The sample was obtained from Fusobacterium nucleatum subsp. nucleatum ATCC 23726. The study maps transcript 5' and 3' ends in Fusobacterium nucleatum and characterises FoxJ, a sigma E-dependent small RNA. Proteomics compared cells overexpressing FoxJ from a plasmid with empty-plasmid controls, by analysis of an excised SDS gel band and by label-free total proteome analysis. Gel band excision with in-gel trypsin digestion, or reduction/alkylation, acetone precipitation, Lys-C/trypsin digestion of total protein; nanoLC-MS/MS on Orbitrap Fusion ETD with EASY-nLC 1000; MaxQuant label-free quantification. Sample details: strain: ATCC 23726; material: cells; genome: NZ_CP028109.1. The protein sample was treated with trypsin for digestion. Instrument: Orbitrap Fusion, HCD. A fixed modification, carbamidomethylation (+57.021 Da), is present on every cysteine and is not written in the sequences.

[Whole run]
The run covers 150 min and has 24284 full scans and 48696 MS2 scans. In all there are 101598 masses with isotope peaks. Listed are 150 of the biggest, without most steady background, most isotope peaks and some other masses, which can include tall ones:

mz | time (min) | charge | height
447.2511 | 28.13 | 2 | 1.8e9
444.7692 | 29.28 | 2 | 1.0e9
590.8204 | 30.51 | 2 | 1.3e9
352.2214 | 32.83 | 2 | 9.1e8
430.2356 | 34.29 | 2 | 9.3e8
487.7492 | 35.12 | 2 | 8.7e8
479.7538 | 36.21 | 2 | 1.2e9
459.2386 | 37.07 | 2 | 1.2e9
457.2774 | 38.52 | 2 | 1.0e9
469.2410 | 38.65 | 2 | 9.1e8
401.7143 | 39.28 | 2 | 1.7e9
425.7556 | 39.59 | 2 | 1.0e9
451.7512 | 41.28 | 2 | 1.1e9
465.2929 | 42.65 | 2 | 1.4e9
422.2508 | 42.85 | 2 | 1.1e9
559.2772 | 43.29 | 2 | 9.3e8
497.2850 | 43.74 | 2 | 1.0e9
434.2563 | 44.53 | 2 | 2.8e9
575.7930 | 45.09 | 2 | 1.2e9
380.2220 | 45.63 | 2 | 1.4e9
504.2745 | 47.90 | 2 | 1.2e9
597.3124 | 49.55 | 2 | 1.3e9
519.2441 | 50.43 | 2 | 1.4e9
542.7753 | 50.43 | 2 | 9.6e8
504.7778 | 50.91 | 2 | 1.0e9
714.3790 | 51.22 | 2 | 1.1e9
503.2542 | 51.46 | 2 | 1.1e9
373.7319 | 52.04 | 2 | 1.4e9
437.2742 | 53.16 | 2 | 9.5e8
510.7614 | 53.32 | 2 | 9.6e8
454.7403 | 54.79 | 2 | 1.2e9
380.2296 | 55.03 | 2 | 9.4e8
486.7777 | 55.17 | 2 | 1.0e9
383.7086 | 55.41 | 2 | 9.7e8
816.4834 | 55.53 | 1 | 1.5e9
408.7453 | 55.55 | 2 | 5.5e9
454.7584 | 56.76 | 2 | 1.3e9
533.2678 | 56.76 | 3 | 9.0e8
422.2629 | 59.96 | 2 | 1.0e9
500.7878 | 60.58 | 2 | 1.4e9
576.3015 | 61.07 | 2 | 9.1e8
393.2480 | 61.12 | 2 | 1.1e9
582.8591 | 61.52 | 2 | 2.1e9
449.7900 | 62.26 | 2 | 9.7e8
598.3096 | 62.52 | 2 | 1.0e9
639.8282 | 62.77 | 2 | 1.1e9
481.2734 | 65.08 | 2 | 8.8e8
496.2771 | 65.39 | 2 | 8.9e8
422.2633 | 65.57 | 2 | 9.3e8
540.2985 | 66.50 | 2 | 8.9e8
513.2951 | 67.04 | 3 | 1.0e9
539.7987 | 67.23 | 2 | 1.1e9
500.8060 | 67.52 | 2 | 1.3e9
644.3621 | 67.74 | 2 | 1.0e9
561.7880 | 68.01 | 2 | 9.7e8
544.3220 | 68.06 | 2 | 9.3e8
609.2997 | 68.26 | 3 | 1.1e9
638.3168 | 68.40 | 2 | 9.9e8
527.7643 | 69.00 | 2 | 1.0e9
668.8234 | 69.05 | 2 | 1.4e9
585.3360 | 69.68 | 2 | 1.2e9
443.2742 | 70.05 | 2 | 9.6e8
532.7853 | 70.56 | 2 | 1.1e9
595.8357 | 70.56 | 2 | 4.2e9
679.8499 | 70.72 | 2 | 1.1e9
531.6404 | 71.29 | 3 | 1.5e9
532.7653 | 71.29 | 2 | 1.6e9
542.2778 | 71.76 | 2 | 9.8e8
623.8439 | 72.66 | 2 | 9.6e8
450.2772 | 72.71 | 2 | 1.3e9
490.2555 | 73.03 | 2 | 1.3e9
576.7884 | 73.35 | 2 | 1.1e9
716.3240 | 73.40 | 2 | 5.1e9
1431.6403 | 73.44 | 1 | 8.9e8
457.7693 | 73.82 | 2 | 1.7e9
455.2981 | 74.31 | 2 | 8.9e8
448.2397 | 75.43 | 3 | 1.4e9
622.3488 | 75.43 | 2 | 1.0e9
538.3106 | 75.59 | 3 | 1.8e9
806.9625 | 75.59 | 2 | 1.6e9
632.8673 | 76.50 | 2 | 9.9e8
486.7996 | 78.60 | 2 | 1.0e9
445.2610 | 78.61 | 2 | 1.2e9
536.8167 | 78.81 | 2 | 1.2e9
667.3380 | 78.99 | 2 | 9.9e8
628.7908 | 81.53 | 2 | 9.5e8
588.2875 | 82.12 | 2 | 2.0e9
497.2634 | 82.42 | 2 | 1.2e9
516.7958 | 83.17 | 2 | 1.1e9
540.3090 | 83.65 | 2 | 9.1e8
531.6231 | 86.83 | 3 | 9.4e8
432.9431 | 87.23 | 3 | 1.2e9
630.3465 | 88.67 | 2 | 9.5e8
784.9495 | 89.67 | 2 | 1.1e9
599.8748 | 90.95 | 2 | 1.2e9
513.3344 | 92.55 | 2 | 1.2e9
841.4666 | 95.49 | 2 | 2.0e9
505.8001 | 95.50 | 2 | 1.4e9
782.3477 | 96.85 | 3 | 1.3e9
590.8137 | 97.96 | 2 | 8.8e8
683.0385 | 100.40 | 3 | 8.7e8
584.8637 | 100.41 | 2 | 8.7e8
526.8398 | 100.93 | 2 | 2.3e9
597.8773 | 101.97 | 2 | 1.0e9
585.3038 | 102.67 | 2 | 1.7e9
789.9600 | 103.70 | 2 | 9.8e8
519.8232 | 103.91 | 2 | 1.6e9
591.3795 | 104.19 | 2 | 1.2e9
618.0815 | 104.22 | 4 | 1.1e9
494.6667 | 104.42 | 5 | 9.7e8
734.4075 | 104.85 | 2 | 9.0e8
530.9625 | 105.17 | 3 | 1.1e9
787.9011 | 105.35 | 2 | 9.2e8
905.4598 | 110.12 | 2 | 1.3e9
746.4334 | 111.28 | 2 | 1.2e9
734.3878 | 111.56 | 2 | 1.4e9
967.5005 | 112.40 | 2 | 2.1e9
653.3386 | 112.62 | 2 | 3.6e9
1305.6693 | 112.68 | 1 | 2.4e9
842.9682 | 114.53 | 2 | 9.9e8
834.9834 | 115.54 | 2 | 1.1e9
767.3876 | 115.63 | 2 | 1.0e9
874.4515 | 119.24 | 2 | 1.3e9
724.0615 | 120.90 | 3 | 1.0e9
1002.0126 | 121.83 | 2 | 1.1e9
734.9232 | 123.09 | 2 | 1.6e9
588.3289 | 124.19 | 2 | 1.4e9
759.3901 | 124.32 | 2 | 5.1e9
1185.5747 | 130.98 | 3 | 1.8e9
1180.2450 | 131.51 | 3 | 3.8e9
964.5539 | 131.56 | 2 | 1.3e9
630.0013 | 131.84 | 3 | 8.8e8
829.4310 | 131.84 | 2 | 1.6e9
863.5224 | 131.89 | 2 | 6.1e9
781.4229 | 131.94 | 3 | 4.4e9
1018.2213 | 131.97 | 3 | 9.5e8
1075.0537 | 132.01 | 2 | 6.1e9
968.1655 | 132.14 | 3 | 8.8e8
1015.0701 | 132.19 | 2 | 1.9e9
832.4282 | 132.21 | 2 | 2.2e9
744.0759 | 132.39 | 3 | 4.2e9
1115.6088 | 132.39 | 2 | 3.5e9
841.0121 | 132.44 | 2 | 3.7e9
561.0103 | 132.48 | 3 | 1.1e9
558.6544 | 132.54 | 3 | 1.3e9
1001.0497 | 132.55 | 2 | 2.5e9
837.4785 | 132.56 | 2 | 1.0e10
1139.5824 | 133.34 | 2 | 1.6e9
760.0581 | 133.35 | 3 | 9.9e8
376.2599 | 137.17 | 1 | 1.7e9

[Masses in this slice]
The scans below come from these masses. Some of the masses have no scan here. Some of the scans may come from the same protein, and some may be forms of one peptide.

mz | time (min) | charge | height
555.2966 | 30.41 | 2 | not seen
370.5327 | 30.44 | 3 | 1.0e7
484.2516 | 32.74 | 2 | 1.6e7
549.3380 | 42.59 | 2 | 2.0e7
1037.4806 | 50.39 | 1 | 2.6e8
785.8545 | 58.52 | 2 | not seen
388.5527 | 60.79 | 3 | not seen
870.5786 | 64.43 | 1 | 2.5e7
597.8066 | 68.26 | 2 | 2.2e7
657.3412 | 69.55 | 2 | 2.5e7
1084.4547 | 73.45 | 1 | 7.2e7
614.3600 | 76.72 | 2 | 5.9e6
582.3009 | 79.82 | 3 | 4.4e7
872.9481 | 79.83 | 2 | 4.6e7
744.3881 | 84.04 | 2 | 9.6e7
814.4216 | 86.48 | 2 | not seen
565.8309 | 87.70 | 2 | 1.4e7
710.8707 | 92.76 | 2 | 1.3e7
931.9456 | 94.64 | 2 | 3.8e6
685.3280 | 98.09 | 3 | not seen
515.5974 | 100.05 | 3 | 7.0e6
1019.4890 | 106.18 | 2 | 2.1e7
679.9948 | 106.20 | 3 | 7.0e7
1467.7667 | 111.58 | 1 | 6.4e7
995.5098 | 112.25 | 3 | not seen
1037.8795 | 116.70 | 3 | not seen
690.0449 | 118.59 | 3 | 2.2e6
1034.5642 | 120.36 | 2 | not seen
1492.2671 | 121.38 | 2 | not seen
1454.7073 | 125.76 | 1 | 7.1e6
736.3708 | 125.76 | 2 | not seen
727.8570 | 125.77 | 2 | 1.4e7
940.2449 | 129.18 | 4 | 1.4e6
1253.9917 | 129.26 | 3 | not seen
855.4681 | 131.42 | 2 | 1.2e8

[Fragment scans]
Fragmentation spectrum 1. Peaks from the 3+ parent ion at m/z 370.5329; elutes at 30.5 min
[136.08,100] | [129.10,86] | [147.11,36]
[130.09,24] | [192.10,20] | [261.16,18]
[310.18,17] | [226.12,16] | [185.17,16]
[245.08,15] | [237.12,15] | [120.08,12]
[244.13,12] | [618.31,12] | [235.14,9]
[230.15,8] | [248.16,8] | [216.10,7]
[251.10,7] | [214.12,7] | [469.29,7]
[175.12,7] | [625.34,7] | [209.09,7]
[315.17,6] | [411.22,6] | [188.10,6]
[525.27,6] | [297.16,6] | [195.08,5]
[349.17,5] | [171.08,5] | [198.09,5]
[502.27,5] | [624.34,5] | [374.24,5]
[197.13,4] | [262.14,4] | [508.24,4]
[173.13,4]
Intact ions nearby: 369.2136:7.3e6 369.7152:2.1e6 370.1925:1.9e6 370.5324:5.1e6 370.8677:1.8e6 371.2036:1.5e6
Call: VYTKDEINK
Est. probability: 98%
Protein: Putative glycolate oxidase, subunit GlcD (glcD, D5REL4)
Labelled peaks:
y1-H2O	129.10
y1-NH3	130.09
Y immonium	136.08
y1	147.11
a2	235.14
y2-NH3	244.13
y2	261.16
y3	374.24
internal YTKD	508.24
y5	618.31

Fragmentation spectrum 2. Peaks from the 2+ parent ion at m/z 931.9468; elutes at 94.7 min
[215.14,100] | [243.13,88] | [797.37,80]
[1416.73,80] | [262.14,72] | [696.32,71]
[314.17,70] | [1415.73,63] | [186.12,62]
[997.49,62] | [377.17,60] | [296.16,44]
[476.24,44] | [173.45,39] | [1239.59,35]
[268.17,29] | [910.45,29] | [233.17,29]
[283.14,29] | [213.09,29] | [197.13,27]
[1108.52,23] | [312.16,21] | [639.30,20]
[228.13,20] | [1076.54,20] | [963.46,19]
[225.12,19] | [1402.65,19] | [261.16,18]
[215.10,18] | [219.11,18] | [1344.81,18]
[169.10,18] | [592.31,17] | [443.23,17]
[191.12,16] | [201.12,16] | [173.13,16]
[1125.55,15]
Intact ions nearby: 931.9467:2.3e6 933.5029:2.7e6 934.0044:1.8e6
Call: ELAFYNQSLTGYVDDK
Est. probability: 99%
Protein: Phosphopantetheine adenylyltransferase (coaD, Q8RGX1)
Labelled peaks:
internal SL-CO	173.13
internal AF-CO	191.12
internal SL	201.12
internal VD	215.10
a2	215.14
internal AF	219.11
b2-H2O	225.12
b2	243.13
y2	262.14
b3-H2O	296.16
b3	314.17
y3	377.17
b4-H2O	443.23
y4	476.24
y5	639.30
y6	696.32
y7	797.37
y8	910.45
y9	997.49
y10-NH3	1108.52
y10	1125.55
y11	1239.59
y12	1402.65

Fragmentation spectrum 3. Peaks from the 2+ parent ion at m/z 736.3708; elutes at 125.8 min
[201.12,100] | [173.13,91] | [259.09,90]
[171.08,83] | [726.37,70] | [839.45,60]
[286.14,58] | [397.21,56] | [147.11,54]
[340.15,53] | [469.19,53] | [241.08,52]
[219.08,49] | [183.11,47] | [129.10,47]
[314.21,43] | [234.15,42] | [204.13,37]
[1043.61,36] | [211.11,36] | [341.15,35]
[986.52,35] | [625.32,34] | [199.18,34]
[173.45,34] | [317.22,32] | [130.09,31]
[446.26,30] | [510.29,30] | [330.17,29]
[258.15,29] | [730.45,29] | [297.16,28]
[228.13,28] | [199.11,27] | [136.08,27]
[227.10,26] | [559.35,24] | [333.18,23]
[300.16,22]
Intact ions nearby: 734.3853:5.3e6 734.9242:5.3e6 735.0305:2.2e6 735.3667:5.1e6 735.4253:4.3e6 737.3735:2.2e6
Call: QVEEFLTDIYSK
Est. probability: 99%
Protein: Putative glycolate oxidase, subunit GlcD (glcD, D5REL4)
Labelled peaks:
y1-H2O	129.10
y1-NH3	130.09
Y immonium	136.08
y1	147.11
b2-NH3	211.11
b2	228.13
y2	234.15
internal LTD	330.17
b3-NH3	340.15
y3	397.21
b4-NH3	469.19
y4	510.29
y5	625.32
y6	726.37
y7	839.45
y8	986.52

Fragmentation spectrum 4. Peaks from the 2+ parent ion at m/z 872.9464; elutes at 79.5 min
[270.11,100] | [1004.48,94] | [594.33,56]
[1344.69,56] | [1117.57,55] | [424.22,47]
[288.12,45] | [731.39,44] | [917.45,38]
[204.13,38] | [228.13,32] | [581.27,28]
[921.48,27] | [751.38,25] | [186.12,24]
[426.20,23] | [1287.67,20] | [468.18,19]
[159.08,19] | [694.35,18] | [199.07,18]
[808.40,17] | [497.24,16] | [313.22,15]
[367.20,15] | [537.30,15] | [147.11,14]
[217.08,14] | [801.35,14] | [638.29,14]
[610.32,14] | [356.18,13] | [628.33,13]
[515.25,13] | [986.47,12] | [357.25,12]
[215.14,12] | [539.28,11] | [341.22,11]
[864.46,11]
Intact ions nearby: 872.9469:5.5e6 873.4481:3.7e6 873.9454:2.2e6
Call: ASELGGLISGEHGIGYGK
Est. probability: 99%
Protein: Putative glycolate oxidase, subunit GlcD (glcD, D5REL4)
Labelled peaks:
y1	147.11
b2	159.08
y2-H2O	186.12
internal SE-H2O	199.07
y2	204.13
internal SE	217.08
internal LGG	228.13
b3-H2O	270.11
b3	288.12
internal LGGL	341.22
y3	367.20
y4	424.22
b6-H2O	497.24
b6	515.25
y5	537.30
y6	594.33
b7-H2O	610.32
b7	628.33
y7	731.39
y9	917.45
y10-H2O	986.47
y10	1004.48
y11	1117.57
y13	1287.67
y14	1344.69

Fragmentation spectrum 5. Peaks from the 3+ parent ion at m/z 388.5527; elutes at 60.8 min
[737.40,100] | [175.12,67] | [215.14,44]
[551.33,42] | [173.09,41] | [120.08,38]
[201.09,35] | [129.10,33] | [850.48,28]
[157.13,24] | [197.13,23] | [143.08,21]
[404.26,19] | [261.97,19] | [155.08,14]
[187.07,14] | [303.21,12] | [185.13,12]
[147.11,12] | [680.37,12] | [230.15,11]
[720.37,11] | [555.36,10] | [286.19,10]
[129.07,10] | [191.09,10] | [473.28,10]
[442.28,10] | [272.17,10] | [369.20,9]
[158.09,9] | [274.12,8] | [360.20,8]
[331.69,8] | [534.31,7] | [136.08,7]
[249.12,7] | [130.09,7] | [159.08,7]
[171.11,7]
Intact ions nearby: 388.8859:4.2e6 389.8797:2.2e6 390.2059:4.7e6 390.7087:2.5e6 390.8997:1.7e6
Call: IAEIGEFTKR
Est. probability: 99%
Protein: tRNA modification GTPase MnmE (mnmE, Q8RHA2)
Labelled peaks:
F immonium	120.08
a2	157.13
y1-NH3	158.09
internal GE-CO	159.08
internal IG	171.11
internal AE-CO	173.09
y1	175.12
b2	185.13
internal GE	187.07
internal AE	201.09
internal TK	230.15
internal FT	249.12
y2-NH3	286.19
y2	303.21
y5-H2O^2	331.69
y6-H2O^2	360.20
y6^2	369.20
y3	404.26
y4-NH3	534.31
y4	551.33
y5	680.37
y6-NH3	720.37
y6	737.40
y7	850.48

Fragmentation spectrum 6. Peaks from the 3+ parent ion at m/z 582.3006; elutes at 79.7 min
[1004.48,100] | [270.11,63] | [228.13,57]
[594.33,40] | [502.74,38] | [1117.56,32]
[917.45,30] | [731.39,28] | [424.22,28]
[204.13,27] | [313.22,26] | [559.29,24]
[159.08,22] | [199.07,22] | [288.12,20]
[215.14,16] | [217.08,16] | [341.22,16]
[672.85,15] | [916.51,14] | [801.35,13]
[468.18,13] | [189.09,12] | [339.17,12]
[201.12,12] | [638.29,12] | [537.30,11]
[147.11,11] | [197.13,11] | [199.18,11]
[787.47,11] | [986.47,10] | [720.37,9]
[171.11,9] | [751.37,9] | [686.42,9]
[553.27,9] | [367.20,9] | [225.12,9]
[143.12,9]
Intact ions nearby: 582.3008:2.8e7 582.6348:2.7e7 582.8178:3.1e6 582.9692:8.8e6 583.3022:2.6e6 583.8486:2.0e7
Same neutral mass as scan 4, in a different charge state and at about the same time. The peaks in common include scan 4's y3, y4, y5, y6, y7, y9, y10 and y11.
Call: ASELGGLISGEHGIGYGK
Est. probability: 99%
Protein: Putative glycolate oxidase, subunit GlcD (glcD, D5REL4)
Labelled peaks:
internal LG-CO	143.12
y1	147.11
b2	159.08
internal LG	171.11
internal SE-CO	189.09
internal SE-H2O	199.07
internal IS	201.12
y2	204.13
internal SE	217.08
internal LGG	228.13
b3-H2O	270.11
b3	288.12
internal LGGL	341.22
y3	367.20
y4	424.22
y10^2	502.74
y5	537.30
y11^2	559.29
y6	594.33
y14^2	672.85
y7	731.39
y9	917.45
y10-H2O	986.47
y10	1004.48
y11	1117.56

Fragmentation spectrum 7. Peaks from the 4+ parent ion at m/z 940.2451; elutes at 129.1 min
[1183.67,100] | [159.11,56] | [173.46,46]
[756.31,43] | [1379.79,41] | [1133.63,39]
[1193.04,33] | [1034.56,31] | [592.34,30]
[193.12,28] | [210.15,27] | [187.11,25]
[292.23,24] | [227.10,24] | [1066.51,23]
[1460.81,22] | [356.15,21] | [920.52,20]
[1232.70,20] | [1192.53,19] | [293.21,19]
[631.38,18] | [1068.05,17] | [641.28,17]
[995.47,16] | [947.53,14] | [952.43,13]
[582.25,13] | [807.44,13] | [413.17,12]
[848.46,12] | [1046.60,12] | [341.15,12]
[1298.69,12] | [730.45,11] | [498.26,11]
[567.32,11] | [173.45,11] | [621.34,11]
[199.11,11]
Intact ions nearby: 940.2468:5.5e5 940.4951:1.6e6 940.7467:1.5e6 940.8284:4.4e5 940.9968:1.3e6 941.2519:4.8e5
Call: SVLDLAAHINVVLDYPEEGIDDPVPENLVENLKK
Est. probability: 90%
Protein: a variant or close relative of tRNA modification GTPase MnmE (mnmE, Q8RHA2)
Labelled peaks:
a2	159.11
b2	187.11
internal PE-CO	199.11
internal PE	227.10
internal PEN	341.15
internal PEE	356.15
internal PEEG	413.17
b11^2	567.32
y10^2	592.34
y5	631.38
internal PEEGID	641.28
y6	730.45
b8	807.44
b9	920.52
b10	1034.56
y19^2	1068.05
b11	1133.63
y10	1183.67
b12	1232.70
y12	1379.79
b14	1460.81

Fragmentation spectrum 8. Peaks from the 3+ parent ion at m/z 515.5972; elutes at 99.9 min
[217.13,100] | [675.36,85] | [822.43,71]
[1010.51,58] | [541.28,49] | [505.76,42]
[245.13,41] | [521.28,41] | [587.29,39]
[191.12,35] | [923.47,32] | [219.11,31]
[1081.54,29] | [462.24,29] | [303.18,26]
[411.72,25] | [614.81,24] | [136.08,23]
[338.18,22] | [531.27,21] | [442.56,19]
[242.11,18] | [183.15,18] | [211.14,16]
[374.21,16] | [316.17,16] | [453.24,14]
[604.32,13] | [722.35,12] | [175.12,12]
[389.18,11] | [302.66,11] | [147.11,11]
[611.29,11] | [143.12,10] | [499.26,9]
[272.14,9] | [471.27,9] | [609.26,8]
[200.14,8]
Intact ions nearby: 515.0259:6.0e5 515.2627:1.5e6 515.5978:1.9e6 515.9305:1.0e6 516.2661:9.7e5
Call: VDEHAGLLVDFMAK
Est. probability: 90%
Protein: Phosphopantetheine adenylyltransferase (coaD, Q8RGX1)
Labelled peaks:
y1	147.11
y2-H2O	200.14
b6	609.26
y5	611.29
b7	722.35

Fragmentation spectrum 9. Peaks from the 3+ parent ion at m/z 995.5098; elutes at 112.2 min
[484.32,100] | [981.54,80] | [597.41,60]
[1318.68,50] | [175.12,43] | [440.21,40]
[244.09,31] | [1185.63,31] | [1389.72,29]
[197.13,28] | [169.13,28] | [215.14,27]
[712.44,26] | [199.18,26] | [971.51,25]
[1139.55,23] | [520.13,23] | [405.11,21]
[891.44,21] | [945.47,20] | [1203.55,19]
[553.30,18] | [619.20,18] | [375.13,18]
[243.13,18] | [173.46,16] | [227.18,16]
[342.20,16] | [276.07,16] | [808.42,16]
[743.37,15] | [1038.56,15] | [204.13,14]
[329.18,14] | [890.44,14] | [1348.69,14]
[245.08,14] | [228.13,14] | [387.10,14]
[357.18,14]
Call: LLDECDVVVPVN[Deamidated]QIAPYLHYVNEVGK
Est. probability: 80%
Alternative assignments: LLDECDVVVPVNQ[Deamidated]IAPYLHYVNEVGK (5%)
Protein: Putative glycolate oxidase, subunit GlcD (glcD, D5REL4)
Labelled peaks (best match):
a2	199.18
y2	204.13
b2	227.18
b3	342.20
internal N[Deamidated]QI	357.18
internal CDV	375.13
internal DEC-H2O	387.10
internal DEC	405.11
internal PVN[Deamidated]Q	440.21
internal DECD	520.13
internal PVN[Deamidated]QI	553.30
y7	808.42
y8	945.47
y17^2	971.51
y11	1318.68
y12	1389.72

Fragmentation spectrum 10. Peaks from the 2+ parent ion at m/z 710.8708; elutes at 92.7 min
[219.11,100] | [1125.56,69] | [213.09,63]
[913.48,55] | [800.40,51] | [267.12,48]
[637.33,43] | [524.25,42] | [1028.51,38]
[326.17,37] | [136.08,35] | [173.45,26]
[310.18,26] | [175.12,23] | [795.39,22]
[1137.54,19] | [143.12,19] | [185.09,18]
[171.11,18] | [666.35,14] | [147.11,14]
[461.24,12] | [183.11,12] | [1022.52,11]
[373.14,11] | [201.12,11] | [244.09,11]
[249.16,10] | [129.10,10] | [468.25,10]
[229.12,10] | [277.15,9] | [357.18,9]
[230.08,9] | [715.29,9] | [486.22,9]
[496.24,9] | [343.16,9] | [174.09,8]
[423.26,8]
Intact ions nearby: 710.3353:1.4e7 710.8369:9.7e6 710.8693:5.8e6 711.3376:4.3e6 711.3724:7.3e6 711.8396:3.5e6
Call: LGIDNLENEIYK
Est. probability: 50%
Alternative assignments: IGIDNLENEIYK (50%)
Protein: tRNA modification GTPase MnmE (mnmE, Q8RHA2)
Labelled peaks (best match):
y1-H2O	129.10
Y immonium	136.08
a2	143.12
y1	147.11
b2	171.11
y2	310.18
internal IDN	343.16
internal NLE	357.18
internal ENE	373.14
y3	423.26
internal LENE	486.22
b5-NH3	496.24
y5	666.35
y6	795.39
y8	1022.52
y9	1137.54
Likely also present: YMPDLYLGYER (2+), giving y1 175.12, y4 524.25, y5 637.33, y6 800.40, y7 913.48, y8 1028.51, y9 1125.56

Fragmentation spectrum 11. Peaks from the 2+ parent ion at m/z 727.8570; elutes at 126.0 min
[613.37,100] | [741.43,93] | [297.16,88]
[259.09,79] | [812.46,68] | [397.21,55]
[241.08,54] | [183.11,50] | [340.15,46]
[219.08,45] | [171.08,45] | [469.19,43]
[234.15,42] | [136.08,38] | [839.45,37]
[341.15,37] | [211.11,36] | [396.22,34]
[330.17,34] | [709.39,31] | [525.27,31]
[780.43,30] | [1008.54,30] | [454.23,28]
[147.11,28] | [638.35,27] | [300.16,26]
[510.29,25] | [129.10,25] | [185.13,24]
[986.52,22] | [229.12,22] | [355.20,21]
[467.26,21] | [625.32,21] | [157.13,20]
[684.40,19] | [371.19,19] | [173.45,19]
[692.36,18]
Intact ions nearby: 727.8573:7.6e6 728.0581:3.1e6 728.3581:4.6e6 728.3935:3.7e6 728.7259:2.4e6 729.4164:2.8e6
Compared with scan 3, this peptide measures about 17.03 Da lighter. Recurring here: scan 3's y1, y2, y3, y4, y5, y7 and y8. Shifted by that mass: scan 3's b2 to 211.11.
Call: [Gln->pyro-Glu]-QVEEFLTDIYSK
Est. probability: 99%
Protein: Putative glycolate oxidase, subunit GlcD (glcD, D5REL4)
Labelled peaks:
y1-H2O	129.10
Y immonium	136.08
y1	147.11
a2	183.11
b2	211.11
y2	234.15
internal LTD	330.17
b3	340.15
y3	397.21
b4	469.19
y4	510.29
y5	625.32
y7	839.45
y8	986.52

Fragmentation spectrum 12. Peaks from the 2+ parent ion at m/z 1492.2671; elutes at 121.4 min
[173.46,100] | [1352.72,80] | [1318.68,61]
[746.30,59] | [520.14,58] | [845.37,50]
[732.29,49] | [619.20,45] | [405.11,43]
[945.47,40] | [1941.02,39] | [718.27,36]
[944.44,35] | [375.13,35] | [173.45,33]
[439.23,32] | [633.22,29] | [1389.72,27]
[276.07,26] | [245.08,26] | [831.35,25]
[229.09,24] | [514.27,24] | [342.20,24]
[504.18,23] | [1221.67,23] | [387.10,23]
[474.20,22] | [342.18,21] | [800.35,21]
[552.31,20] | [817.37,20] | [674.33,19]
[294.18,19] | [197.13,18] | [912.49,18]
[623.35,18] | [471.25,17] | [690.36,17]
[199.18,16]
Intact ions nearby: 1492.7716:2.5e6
Call: LLDECDVVVPVNQIAPYLHYVNEVGK
Est. probability: 90%
Protein: Putative glycolate oxidase, subunit GlcD (glcD, D5REL4)
Labelled peaks:
a2	199.18
internal VNQ	342.18
b3	342.20
internal CDV	375.13
internal DEC-H2O	387.10
internal DEC	405.11
internal PVNQ	439.23
b4	471.25
internal CDVV	474.20
internal ECDV	504.18
internal DECD	520.14
internal PVNQI	552.31
internal PVNQIA	623.35
internal PYLHY	674.33
b6	746.30
a7	817.37
b7	845.37
b8	944.44
y11	1318.68
y12	1389.72
y17	1941.02

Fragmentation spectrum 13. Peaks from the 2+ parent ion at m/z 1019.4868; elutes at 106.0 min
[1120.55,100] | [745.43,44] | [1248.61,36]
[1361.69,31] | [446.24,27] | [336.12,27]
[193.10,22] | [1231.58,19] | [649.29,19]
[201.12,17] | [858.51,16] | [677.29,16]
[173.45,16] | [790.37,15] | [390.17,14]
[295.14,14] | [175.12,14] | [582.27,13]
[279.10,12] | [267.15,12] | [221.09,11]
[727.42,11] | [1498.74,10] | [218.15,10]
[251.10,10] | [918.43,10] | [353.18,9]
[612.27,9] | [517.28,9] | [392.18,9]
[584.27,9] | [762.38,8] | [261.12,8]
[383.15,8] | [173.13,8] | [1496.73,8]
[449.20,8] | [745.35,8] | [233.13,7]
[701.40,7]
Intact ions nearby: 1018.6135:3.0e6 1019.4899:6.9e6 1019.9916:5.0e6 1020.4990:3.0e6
Call: FFMNHLQPQALEFMER
Est. probability: 90%
Protein: Putative glycolate oxidase, subunit GlcD (glcD, D5REL4)
Labelled peaks:
y1	175.12
a2	267.15
b2	295.14
internal MNH	383.15
y4	582.27
a5	649.29
b5	677.29
a6	762.38
b6	790.37
b7	918.43
y9	1120.55
y10-NH3	1231.58
y10	1248.61
y11	1361.69
y12	1498.74

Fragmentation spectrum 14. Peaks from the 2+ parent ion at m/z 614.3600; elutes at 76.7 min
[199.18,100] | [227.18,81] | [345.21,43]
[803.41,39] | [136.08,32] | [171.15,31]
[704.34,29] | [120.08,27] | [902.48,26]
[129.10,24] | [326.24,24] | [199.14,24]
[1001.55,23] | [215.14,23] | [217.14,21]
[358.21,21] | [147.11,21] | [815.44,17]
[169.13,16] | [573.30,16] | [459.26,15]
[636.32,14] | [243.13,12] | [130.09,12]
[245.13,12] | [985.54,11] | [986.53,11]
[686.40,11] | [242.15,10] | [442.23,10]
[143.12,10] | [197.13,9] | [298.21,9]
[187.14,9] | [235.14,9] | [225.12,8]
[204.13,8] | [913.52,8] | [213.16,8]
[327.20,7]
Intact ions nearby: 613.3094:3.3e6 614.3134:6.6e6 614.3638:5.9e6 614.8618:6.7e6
Call: LIVVVMNNPTK
Est. probability: 99%
Protein: Phosphopantetheine adenylyltransferase (coaD, Q8RGX1)
Labelled peaks:
y1-H2O	129.10
y1-NH3	130.09
y1	147.11
internal VV-CO	171.15
internal VV	199.14
a2	199.18
internal IV	213.16
b2	227.18
internal VVV	298.21
b3	326.24
y3-H2O	327.20
y3	345.21
y4-NH3	442.23
y4	459.26
y5	573.30
y6	704.34
y7	803.41
y8	902.48
y9	1001.55

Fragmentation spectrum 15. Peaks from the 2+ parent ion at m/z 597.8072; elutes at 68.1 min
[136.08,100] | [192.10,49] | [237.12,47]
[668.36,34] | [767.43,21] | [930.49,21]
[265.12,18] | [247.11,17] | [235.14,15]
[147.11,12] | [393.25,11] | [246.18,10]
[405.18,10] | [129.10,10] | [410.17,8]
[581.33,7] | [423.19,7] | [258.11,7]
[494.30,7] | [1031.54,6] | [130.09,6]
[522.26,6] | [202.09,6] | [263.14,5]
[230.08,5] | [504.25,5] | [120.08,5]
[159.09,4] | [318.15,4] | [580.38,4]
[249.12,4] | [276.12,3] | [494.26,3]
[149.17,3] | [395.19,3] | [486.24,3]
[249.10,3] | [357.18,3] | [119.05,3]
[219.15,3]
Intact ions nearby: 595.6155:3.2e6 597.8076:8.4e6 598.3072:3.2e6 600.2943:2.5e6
Call: YTYVSSTFVK
Est. probability: 99%
Protein: Phosphopantetheine adenylyltransferase (coaD, Q8RGX1)
Labelled peaks:
F immonium	120.08
y1-H2O	129.10
y1-NH3	130.09
Y immonium	136.08
y1	147.11
internal YV-CO	235.14
a2	237.12
y2	246.18
b2-H2O	247.11
internal TF	249.12
internal SST-H2O	258.11
internal YV	263.14
b2	265.12
internal SST	276.12
y3	393.25
b3-H2O	410.17
internal SSTF	423.19
y4	494.30
y5	581.33
y6	668.36
y7	767.43
y8	930.49
y9	1031.54

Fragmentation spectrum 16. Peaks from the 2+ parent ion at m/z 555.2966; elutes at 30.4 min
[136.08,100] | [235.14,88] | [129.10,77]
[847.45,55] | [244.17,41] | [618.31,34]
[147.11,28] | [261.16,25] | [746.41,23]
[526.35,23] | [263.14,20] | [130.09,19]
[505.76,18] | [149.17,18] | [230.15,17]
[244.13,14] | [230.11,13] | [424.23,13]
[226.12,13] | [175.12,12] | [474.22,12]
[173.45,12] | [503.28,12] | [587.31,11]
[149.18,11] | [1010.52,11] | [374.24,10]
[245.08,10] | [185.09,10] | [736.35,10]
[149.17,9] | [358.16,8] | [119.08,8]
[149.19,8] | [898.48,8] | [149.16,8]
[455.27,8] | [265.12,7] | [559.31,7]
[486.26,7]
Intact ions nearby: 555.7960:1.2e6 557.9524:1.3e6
The same neutral mass as scan 1, at another charge and at about the same time. The peaks in common include scan 1's y1, y2, y3 and y5.
Call: VYTKDEINK
Est. probability: 99%
Protein: Putative glycolate oxidase, subunit GlcD (glcD, D5REL4)
Labelled peaks:
y1-H2O	129.10
y1-NH3	130.09
Y immonium	136.08
y1	147.11
internal TK	230.15
a2	235.14
y2-NH3	244.13
internal DE	245.08
y2	261.16
b2	263.14
internal YT	265.12
internal DEI	358.16
y3	374.24
y7^2	424.23
internal TKDE	474.22
y4-NH3	486.26
y4	503.28
y8^2	505.76
y5	618.31
b6	736.35
y6	746.41
y7	847.45
y8	1010.52

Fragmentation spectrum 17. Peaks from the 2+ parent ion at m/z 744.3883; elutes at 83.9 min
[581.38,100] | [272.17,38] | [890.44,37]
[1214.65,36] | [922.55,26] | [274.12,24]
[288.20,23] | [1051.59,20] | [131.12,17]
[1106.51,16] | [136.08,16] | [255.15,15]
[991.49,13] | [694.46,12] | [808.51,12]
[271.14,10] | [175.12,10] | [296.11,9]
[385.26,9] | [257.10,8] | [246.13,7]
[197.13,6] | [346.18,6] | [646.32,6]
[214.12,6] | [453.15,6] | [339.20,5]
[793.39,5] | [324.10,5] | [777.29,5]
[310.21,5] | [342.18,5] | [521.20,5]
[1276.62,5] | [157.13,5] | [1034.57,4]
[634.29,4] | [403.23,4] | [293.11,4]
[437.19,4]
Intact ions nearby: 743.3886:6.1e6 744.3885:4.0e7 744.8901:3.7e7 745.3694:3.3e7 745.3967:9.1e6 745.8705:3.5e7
Call: LCYENNIPVIPR
Est. probability: 99%
Protein: Putative glycolate oxidase, subunit GlcD (glcD, D5REL4)
Labelled peaks:
Y immonium	136.08
y1	175.12
internal PV	197.13
a2	246.13
y2-NH3	255.15
y2	272.17
b2	274.12
internal YE	293.11
internal CY-CO	296.11
internal IPV	310.21
internal CY	324.10
internal NNI	342.18
y3	385.26
b3	437.19
internal CYE	453.15
internal YENN	521.20
y5	581.38
y6	694.46
b6-NH3	777.29
y7	808.51
y8	922.55
y9-NH3	1034.57
y9	1051.59
y10	1214.65
Likely also present: VNGLDTPFGADDIR (2+), giving b2 214.12, b3 271.14, y2 288.20, y3 403.23, y6 646.32, y7 793.39, y8 890.44, y9 991.49, y10 1106.51, y12 1276.62

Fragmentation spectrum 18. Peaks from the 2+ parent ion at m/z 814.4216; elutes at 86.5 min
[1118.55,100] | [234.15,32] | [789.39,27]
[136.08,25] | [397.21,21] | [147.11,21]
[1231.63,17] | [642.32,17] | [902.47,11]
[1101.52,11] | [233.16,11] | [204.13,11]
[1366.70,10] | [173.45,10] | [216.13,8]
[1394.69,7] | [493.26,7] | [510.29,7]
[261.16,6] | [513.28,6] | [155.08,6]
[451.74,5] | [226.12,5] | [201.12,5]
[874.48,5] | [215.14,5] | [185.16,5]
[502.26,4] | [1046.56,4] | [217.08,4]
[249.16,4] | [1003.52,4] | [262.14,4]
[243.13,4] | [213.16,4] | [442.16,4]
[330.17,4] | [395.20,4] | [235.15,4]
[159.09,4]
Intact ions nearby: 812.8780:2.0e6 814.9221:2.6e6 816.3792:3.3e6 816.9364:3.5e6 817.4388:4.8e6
Compared with scan 3, this peptide measures about 156.10 Da heavier. Shared peaks include that scan's y1, y2, y3 and y4.
Call: RQVEEFLTDIYSK
Est. probability: 99%
Protein: Putative glycolate oxidase, subunit GlcD (glcD, D5REL4)
Labelled peaks:
Y immonium	136.08
y1	147.11
internal LT	215.14
y2-H2O	216.13
internal TD	217.08
internal FL-CO	233.16
y2	234.15
internal FL	261.16
internal LTD	330.17
b6^2	395.20
y3	397.21
b7^2	451.74
b8^2	502.26
y4	510.29
b4	513.28
b5	642.32
b6	789.39
a7	874.48
b7	902.47
b8	1003.52
b9-NH3	1101.52
b9	1118.55
b10	1231.63
a11	1366.70
b11	1394.69

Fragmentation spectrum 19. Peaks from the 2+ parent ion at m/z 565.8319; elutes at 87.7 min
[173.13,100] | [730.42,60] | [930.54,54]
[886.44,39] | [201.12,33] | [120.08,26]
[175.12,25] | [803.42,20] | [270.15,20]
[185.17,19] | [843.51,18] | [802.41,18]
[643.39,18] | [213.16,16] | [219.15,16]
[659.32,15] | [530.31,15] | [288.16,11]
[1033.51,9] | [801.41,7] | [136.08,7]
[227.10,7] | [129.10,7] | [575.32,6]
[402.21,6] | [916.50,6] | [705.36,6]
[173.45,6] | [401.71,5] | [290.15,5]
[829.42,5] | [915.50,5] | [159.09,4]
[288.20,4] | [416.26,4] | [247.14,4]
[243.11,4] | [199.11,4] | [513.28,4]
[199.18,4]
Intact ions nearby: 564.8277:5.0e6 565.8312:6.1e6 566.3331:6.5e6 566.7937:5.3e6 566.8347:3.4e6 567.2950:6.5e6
Call: SLSLSLNQLR
Est. probability: 99%
Protein: tRNA modification GTPase MnmE (mnmE, Q8RHA2)
Labelled peaks:
a2	173.13
y1	175.12
b2	201.12
internal NQ	243.11
b3-H2O	270.15
b3	288.16
y2	288.20
y3	416.26
y4-NH3	513.28
y4	530.31
y5	643.39
y6	730.42
y7	843.51
y8	930.54
Likely also present: VFGGISFYSR (2+), giving b2 247.14, y5 659.32, y7 829.42, y8 886.44, y9 1033.51

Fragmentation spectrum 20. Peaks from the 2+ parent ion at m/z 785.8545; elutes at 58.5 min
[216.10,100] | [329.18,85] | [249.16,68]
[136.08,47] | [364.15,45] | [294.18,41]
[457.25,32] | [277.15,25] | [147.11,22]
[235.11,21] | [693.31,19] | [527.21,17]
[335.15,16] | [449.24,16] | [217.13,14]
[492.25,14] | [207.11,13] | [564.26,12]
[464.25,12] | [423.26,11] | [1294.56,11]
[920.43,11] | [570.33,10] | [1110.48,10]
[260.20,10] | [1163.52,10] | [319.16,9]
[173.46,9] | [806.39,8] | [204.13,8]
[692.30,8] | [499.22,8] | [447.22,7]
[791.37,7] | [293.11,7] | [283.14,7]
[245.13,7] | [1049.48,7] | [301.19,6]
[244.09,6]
Call: YIMNENIEDSSQK
Est. probability: 99%
Protein: tRNA modification GTPase MnmE (mnmE, Q8RHA2)
Labelled peaks:
Y immonium	136.08
y1	147.11
a2	249.16
b2	277.15
y4	449.24
y5	564.26
y6	693.31
y7	806.39
y8	920.43
y9	1049.48
y10	1163.52
y11	1294.56

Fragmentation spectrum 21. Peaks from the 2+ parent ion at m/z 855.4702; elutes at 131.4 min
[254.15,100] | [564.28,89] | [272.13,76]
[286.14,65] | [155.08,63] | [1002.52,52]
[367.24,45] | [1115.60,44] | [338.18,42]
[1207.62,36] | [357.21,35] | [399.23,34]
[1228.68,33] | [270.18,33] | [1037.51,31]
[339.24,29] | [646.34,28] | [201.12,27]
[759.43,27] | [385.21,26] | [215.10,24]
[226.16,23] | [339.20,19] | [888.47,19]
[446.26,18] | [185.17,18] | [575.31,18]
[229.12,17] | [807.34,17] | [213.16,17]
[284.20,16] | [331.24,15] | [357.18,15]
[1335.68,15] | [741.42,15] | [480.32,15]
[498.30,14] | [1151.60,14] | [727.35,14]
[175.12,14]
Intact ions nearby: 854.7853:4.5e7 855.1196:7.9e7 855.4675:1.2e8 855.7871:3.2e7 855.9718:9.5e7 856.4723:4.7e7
Call: VEPGVLLNELAEDALK
Est. probability: 98%
Protein: Putative glycolate oxidase, subunit GlcD (glcD, D5REL4)
Labelled peaks:
a2	201.12
b2	229.12
internal PGV	254.15
internal GVL	270.18
y3	331.24
internal LNE	357.18
internal PGVL	367.24
y4	446.26
internal PGVLL	480.32
y5	575.31
y6	646.34
y14^2	741.42
y7	759.43
y8	888.47
y9	1002.52
y10	1115.60
y11	1228.68

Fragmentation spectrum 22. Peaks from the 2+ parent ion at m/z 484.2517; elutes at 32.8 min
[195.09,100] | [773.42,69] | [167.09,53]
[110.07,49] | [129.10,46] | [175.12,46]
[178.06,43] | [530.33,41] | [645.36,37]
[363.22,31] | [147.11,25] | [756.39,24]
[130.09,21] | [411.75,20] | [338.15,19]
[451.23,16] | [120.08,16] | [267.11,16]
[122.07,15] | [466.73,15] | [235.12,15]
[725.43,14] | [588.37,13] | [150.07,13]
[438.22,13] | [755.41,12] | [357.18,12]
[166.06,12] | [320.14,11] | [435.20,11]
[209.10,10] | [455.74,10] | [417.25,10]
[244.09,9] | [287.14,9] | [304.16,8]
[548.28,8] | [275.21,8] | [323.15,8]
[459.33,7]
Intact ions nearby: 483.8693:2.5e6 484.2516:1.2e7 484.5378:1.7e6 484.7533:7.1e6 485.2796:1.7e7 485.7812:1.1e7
Call: GHQDIIER
Est. probability: 99%
Protein: Phosphopantetheine adenylyltransferase (coaD, Q8RGX1)
Labelled peaks:
H immonium	110.07
a2	167.09
y1	175.12
b2	195.09
internal QD	244.09
y2-NH3	287.14
y2	304.16
b3	323.15
internal QDI	357.18
y3	417.25
y7^2	455.74
y4	530.33
y5	645.36
y6-H2O	755.41
y6-NH3	756.39
y6	773.42

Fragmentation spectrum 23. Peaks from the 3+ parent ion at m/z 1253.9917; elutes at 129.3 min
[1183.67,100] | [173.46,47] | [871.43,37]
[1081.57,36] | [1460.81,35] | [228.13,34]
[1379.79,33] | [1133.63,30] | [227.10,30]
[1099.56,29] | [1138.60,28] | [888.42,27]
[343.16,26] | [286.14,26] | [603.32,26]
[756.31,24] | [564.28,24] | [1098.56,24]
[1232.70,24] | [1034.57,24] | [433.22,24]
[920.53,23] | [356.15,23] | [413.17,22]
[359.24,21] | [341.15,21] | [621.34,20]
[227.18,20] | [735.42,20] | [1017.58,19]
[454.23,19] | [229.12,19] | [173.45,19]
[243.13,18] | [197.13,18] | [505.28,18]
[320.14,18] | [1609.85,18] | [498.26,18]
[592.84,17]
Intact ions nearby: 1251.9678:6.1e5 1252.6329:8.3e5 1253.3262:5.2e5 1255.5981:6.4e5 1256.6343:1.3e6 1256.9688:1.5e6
Call: SVLDLAAHINVVLDYPEEGIDDPVPENLVENLKK via the M+2 peak
Est. probability: 60%
Protein: a variant or close relative of tRNA modification GTPase MnmE (mnmE, Q8RHA2), if the peptide is right
Labelled peaks:
internal GID	286.14
internal PEN	341.15
internal VEN	343.16
internal PEE	356.15
internal PEEG	413.17
internal PENL	454.23
b9	920.53
b10	1034.57
b11	1133.63
y10	1183.67
b12	1232.70
y12	1379.79
b14	1460.81
y14	1609.85

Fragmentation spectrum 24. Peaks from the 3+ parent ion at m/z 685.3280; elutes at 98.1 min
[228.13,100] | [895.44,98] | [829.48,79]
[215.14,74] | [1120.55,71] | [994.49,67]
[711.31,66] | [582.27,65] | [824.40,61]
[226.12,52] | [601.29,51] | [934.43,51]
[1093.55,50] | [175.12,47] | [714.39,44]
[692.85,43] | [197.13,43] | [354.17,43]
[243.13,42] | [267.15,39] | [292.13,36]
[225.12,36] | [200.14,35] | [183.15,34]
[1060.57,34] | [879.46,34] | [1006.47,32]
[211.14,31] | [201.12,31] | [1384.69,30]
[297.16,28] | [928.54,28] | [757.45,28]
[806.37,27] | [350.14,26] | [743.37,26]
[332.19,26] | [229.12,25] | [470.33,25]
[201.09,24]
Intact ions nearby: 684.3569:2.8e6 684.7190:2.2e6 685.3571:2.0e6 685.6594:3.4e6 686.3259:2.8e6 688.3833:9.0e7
Compared with scan 13, this peptide measures about 16.00 Da heavier. Shared peaks include scan 13's y1, y4 and y9. Shifted by that mass: scan 13's b6 to 806.37, b7 to 934.43.
Call: FFM[Oxidation]NHLQPQALEFMER
Est. probability: 90%
Protein: Putative glycolate oxidase, subunit GlcD (glcD, D5REL4)
Labelled peaks:
y1	175.12
a2	267.15
internal PQA	297.16
y4	582.27
y5	711.31
b6	806.37
y6	824.40
y7	895.44
b7	934.43
y8-NH3	1006.47
y9	1120.55
Likely also present: INIIDTPGHVDFTVEVER (3+), giving b2 228.13, y7 879.46, y8 994.49, y9 1093.55, y12 1384.69

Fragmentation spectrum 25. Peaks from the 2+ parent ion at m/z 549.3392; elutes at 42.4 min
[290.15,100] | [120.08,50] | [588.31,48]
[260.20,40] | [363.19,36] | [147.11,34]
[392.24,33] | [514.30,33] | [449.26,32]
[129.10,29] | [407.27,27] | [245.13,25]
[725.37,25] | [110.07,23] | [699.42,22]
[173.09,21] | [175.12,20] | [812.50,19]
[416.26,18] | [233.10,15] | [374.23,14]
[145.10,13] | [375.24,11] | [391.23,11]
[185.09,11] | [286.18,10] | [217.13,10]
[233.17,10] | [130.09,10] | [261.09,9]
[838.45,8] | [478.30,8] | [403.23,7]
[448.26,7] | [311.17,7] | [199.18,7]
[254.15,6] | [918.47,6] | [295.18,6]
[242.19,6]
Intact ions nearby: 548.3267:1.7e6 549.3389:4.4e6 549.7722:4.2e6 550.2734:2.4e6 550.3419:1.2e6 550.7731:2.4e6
Call: TAIIGKPNVGK
Est. probability: 99%
Protein: tRNA modification GTPase MnmE (mnmE, Q8RHA2)
Labelled peaks:
y1-H2O	129.10
y1-NH3	130.09
a2	145.10
y1	147.11
b2	173.09
b3	286.18
y5	514.30
y7	699.42
y8	812.50
Likely also present: EMLHGDLQR (2+), giving y1 175.12, b2 261.09, y3 416.26, y5 588.31, y6 725.37, y7 838.45

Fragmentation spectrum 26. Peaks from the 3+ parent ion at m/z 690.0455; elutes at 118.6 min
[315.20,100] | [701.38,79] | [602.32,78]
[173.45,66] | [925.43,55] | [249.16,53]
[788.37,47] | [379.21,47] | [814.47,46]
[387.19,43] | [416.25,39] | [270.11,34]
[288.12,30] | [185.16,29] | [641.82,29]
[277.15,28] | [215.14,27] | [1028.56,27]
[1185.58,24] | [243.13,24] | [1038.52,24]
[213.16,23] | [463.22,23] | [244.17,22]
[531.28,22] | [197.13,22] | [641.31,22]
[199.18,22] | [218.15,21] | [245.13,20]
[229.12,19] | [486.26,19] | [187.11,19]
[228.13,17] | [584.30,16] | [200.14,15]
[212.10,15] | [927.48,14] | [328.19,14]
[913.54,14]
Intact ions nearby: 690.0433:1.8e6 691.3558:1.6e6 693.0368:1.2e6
Call: ASEVVLEAGALDVLVADTPAK
Est. probability: 99%
Protein: Putative glycolate oxidase, subunit GlcD (glcD, D5REL4)
Labelled peaks:
internal VL-CO	185.16
y2-H2O	200.14
internal VL	213.16
internal LE-CO	215.14
y2	218.15
internal EV	229.12
internal LE	243.13
b3-H2O	270.11
b3	288.12
y3	315.20
internal EVV	328.19
b4	387.19
y4	416.25
b5	486.26
y5	531.28
y6-H2O	584.30
y6	602.32
y7	701.38
y8	814.47
y9	913.54
b10	927.48
y10	1028.56

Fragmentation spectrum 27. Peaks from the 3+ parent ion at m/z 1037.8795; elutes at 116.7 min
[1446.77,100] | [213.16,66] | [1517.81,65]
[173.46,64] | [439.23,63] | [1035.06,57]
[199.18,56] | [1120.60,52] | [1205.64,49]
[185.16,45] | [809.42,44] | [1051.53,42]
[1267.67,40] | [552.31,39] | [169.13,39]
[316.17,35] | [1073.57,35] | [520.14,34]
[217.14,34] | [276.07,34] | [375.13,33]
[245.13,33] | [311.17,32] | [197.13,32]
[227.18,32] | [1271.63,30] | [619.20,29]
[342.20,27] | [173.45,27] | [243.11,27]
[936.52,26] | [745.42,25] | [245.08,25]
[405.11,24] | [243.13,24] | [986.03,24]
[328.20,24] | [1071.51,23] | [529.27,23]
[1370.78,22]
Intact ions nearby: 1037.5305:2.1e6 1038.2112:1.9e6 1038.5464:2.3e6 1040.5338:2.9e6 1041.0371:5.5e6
Relative to scan 12, the neutral mass is about 128.10 Da heavier. Shared peaks include that scan's b3. Moved by the same mass: that scan's y11 to 1446.77 (y12 here), y12 to 1517.81 (y13 here).
Call: LLDECDVVVPVNQIAPYLHYVNEVGKK
Est. probability: 90%
Protein: Putative glycolate oxidase, subunit GlcD (glcD, D5REL4)
Labelled peaks:
a2	199.18
b2	227.18
internal PVN	311.17
b3	342.20
internal CDV	375.13
internal DEC	405.11
internal PVNQ	439.23
internal DECD	520.14
internal PVNQI	552.31
y8	936.52
y18^2	1035.06
y9	1073.57
y12	1446.77
y13	1517.81

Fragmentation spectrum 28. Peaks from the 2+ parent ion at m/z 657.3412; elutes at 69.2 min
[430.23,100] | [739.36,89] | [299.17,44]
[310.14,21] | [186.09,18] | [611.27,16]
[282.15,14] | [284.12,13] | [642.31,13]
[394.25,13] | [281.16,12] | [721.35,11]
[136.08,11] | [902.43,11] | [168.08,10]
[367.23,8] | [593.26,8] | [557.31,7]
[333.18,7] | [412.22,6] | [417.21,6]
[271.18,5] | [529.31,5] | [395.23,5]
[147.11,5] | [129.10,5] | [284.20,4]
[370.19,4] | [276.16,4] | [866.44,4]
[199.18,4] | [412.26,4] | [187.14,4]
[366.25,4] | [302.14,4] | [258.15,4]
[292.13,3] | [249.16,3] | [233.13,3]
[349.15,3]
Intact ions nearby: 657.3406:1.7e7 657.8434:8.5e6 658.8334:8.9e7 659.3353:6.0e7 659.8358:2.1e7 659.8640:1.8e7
Call: QGLLYPPDPGEK
Est. probability: 99%
Protein: Putative glycolate oxidase, subunit GlcD (glcD, D5REL4)
Labelled peaks:
y1-H2O	129.10
Y immonium	136.08
y1	147.11
b2-H2O	168.08
b2	186.09
y2-H2O	258.15
a3	271.18
y2	276.16
b3-H2O	281.16
b3-NH3	282.15
internal PGE	284.12
internal GLL	284.20
b3	299.17
internal PPD	310.14
y3	333.18
y7^2	370.19
b4-H2O	394.25
b4-NH3	395.23
y4-H2O	412.22
b4	412.26
y4	430.23
b5-H2O	557.31
internal PPDPGE	593.26
y6	642.31
y7-H2O	721.35
y7	739.36
b8-H2O	866.44
y8	902.43

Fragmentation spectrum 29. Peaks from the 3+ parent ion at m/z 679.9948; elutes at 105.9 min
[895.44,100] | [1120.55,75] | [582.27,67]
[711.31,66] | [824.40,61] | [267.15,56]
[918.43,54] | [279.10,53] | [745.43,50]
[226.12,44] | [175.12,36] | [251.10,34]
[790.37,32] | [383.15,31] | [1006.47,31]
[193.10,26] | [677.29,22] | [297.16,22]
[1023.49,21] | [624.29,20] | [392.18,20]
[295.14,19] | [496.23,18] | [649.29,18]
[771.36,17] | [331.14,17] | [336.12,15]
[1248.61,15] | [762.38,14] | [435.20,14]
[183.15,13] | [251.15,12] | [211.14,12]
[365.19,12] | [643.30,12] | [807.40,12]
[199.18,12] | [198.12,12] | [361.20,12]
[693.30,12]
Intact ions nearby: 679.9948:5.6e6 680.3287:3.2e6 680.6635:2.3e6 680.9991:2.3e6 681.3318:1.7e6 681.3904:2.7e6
Same neutral mass as scan 13, in a different charge state and at about the same time. The peaks in common include that scan's b2, b5, b6, b7, y1, y4, y9 and y10.
Call: FFMNHLQPQALEFMER
Est. probability: 99%
Protein: Putative glycolate oxidase, subunit GlcD (glcD, D5REL4)
Labelled peaks:
y1	175.12
internal QP-CO	198.12
internal QP	226.12
internal HL	251.15
a2	267.15
b2	295.14
internal PQA	297.16
internal NHL	365.19
internal MNH	383.15
y3	435.20
internal MNHL	496.23
y4	582.27
a5	649.29
b5	677.29
y5-H2O	693.30
y5	711.31
a6	762.38
b6	790.37
y6	824.40
y7	895.44
b7	918.43
y8-NH3	1006.47
y8	1023.49
y9	1120.55
y10	1248.61

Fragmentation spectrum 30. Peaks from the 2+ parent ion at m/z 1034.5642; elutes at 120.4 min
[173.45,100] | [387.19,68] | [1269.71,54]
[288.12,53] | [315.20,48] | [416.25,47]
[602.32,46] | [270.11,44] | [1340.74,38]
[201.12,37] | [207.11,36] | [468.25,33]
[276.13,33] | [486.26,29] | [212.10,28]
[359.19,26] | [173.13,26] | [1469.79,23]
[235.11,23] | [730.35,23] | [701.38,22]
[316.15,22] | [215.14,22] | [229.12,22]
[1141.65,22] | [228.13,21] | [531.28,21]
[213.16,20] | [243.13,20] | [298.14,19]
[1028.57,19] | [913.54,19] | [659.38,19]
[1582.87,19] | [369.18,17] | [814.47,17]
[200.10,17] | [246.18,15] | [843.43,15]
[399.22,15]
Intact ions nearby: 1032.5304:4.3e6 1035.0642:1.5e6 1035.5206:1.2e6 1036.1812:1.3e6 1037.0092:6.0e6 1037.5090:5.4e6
The same neutral mass as scan 26, at another charge, but 2 min later. The peaks in common include scan 26's y3, y4, y5, y6, y7, y8, y9 and y10.
Call: ASEVVLEAGALDVLVADTPAK
Est. probability: 99%
Protein: Putative glycolate oxidase, subunit GlcD (glcD, D5REL4)
Labelled peaks:
internal AGA	200.10
y2-NH3	201.12
internal VL	213.16
internal LE-CO	215.14
internal EV	229.12
internal LE	243.13
b3-H2O	270.11
b3	288.12
internal SEV-H2O	298.14
y3	315.20
internal SEV	316.15
a4	359.19
b4-H2O	369.18
b4	387.19
y4-NH3	399.22
y4	416.25
b5-H2O	468.25
b5	486.26
y5	531.28
y6	602.32
y7	701.38
y8	814.47
y9	913.54
y10	1028.57
y11	1141.65
y13	1269.71
y14	1340.74
y15	1469.79
y16	1582.87

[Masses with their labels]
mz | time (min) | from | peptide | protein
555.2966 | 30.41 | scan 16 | VYTKDEINK | glcD
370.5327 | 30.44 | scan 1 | VYTKDEINK | glcD
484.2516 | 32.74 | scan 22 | GHQDIIER | coaD
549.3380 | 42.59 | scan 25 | TAIIGKPNVGK | mnmE
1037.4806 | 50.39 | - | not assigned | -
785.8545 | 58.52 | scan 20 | YIMNENIEDSSQK | mnmE
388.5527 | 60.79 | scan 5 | IAEIGEFTKR | mnmE
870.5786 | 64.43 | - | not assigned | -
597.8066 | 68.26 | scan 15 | YTYVSSTFVK | coaD
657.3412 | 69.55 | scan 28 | QGLLYPPDPGEK | glcD
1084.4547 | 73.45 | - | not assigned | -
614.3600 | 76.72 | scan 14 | LIVVVMNNPTK | coaD
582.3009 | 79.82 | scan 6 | ASELGGLISGEHGIGYGK | glcD
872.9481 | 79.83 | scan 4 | ASELGGLISGEHGIGYGK | glcD
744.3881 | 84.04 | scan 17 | LCYENNIPVIPR | glcD
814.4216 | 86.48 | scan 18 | RQVEEFLTDIYSK | glcD
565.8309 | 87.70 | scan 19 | SLSLSLNQLR | mnmE
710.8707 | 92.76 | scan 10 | LGIDNLENEIYK (I or L uncertain) | mnmE
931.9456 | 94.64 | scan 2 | ELAFYNQSLTGYVDDK | coaD
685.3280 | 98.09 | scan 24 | FFM[Oxidation]NHLQPQALEFMER | glcD
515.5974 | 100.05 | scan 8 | VDEHAGLLVDFMAK | coaD
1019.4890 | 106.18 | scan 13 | FFMNHLQPQALEFMER | glcD
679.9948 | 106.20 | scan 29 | FFMNHLQPQALEFMER | glcD
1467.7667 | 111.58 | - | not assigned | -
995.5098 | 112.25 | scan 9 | LLDECDVVVPVN[Deamidated]QIAPYLHYVNEVGK (site uncertain) | glcD
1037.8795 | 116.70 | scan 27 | LLDECDVVVPVNQIAPYLHYVNEVGKK | glcD
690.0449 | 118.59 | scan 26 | ASEVVLEAGALDVLVADTPAK | glcD
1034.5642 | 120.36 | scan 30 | ASEVVLEAGALDVLVADTPAK | glcD
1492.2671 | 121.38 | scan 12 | LLDECDVVVPVNQIAPYLHYVNEVGK | glcD
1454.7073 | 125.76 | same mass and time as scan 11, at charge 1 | [Gln->pyro-Glu]-QVEEFLTDIYSK | glcD
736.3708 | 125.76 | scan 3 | QVEEFLTDIYSK | glcD
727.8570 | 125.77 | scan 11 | [Gln->pyro-Glu]-QVEEFLTDIYSK | glcD
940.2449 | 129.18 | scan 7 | SVLDLAAHINVVLDYPEEGIDDPVPENLVENLKK | a variant or close relative of mnmE
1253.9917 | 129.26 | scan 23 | SVLDLAAHINVVLDYPEEGIDDPVPENLVENLKK via the M+2 peak (uncertain) | a variant or close relative of mnmE, if the peptide is right
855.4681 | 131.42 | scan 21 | VEPGVLLNELAEDALK | glcD

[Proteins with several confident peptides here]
- Scans 1, 3, 4, 6, 9, 11, 12, 13, 16, 17, 18, 21, 24, 26, 27, 28, 29 and 30: 11 peptides of Putative glycolate oxidase, subunit GlcD (glcD, D5REL4). These scans cover residues 25-33, 66-77, 116-143, 246-261, 308-328, 349-375 and 407-437 of its 475 residues.
- Scans 2, 8, 14, 15 and 22: 5 peptides of Phosphopantetheine adenylyltransferase (coaD, Q8RGX1). These scans cover residues 16-23, 31-41, 66-79 and 124-149 of its 163 residues.
- Scans 5, 7, 10, 19, 20 and 25: 6 peptides of tRNA modification GTPase MnmE (mnmE, Q8RHA2) or of its close relatives. Scan 23 may belong here too.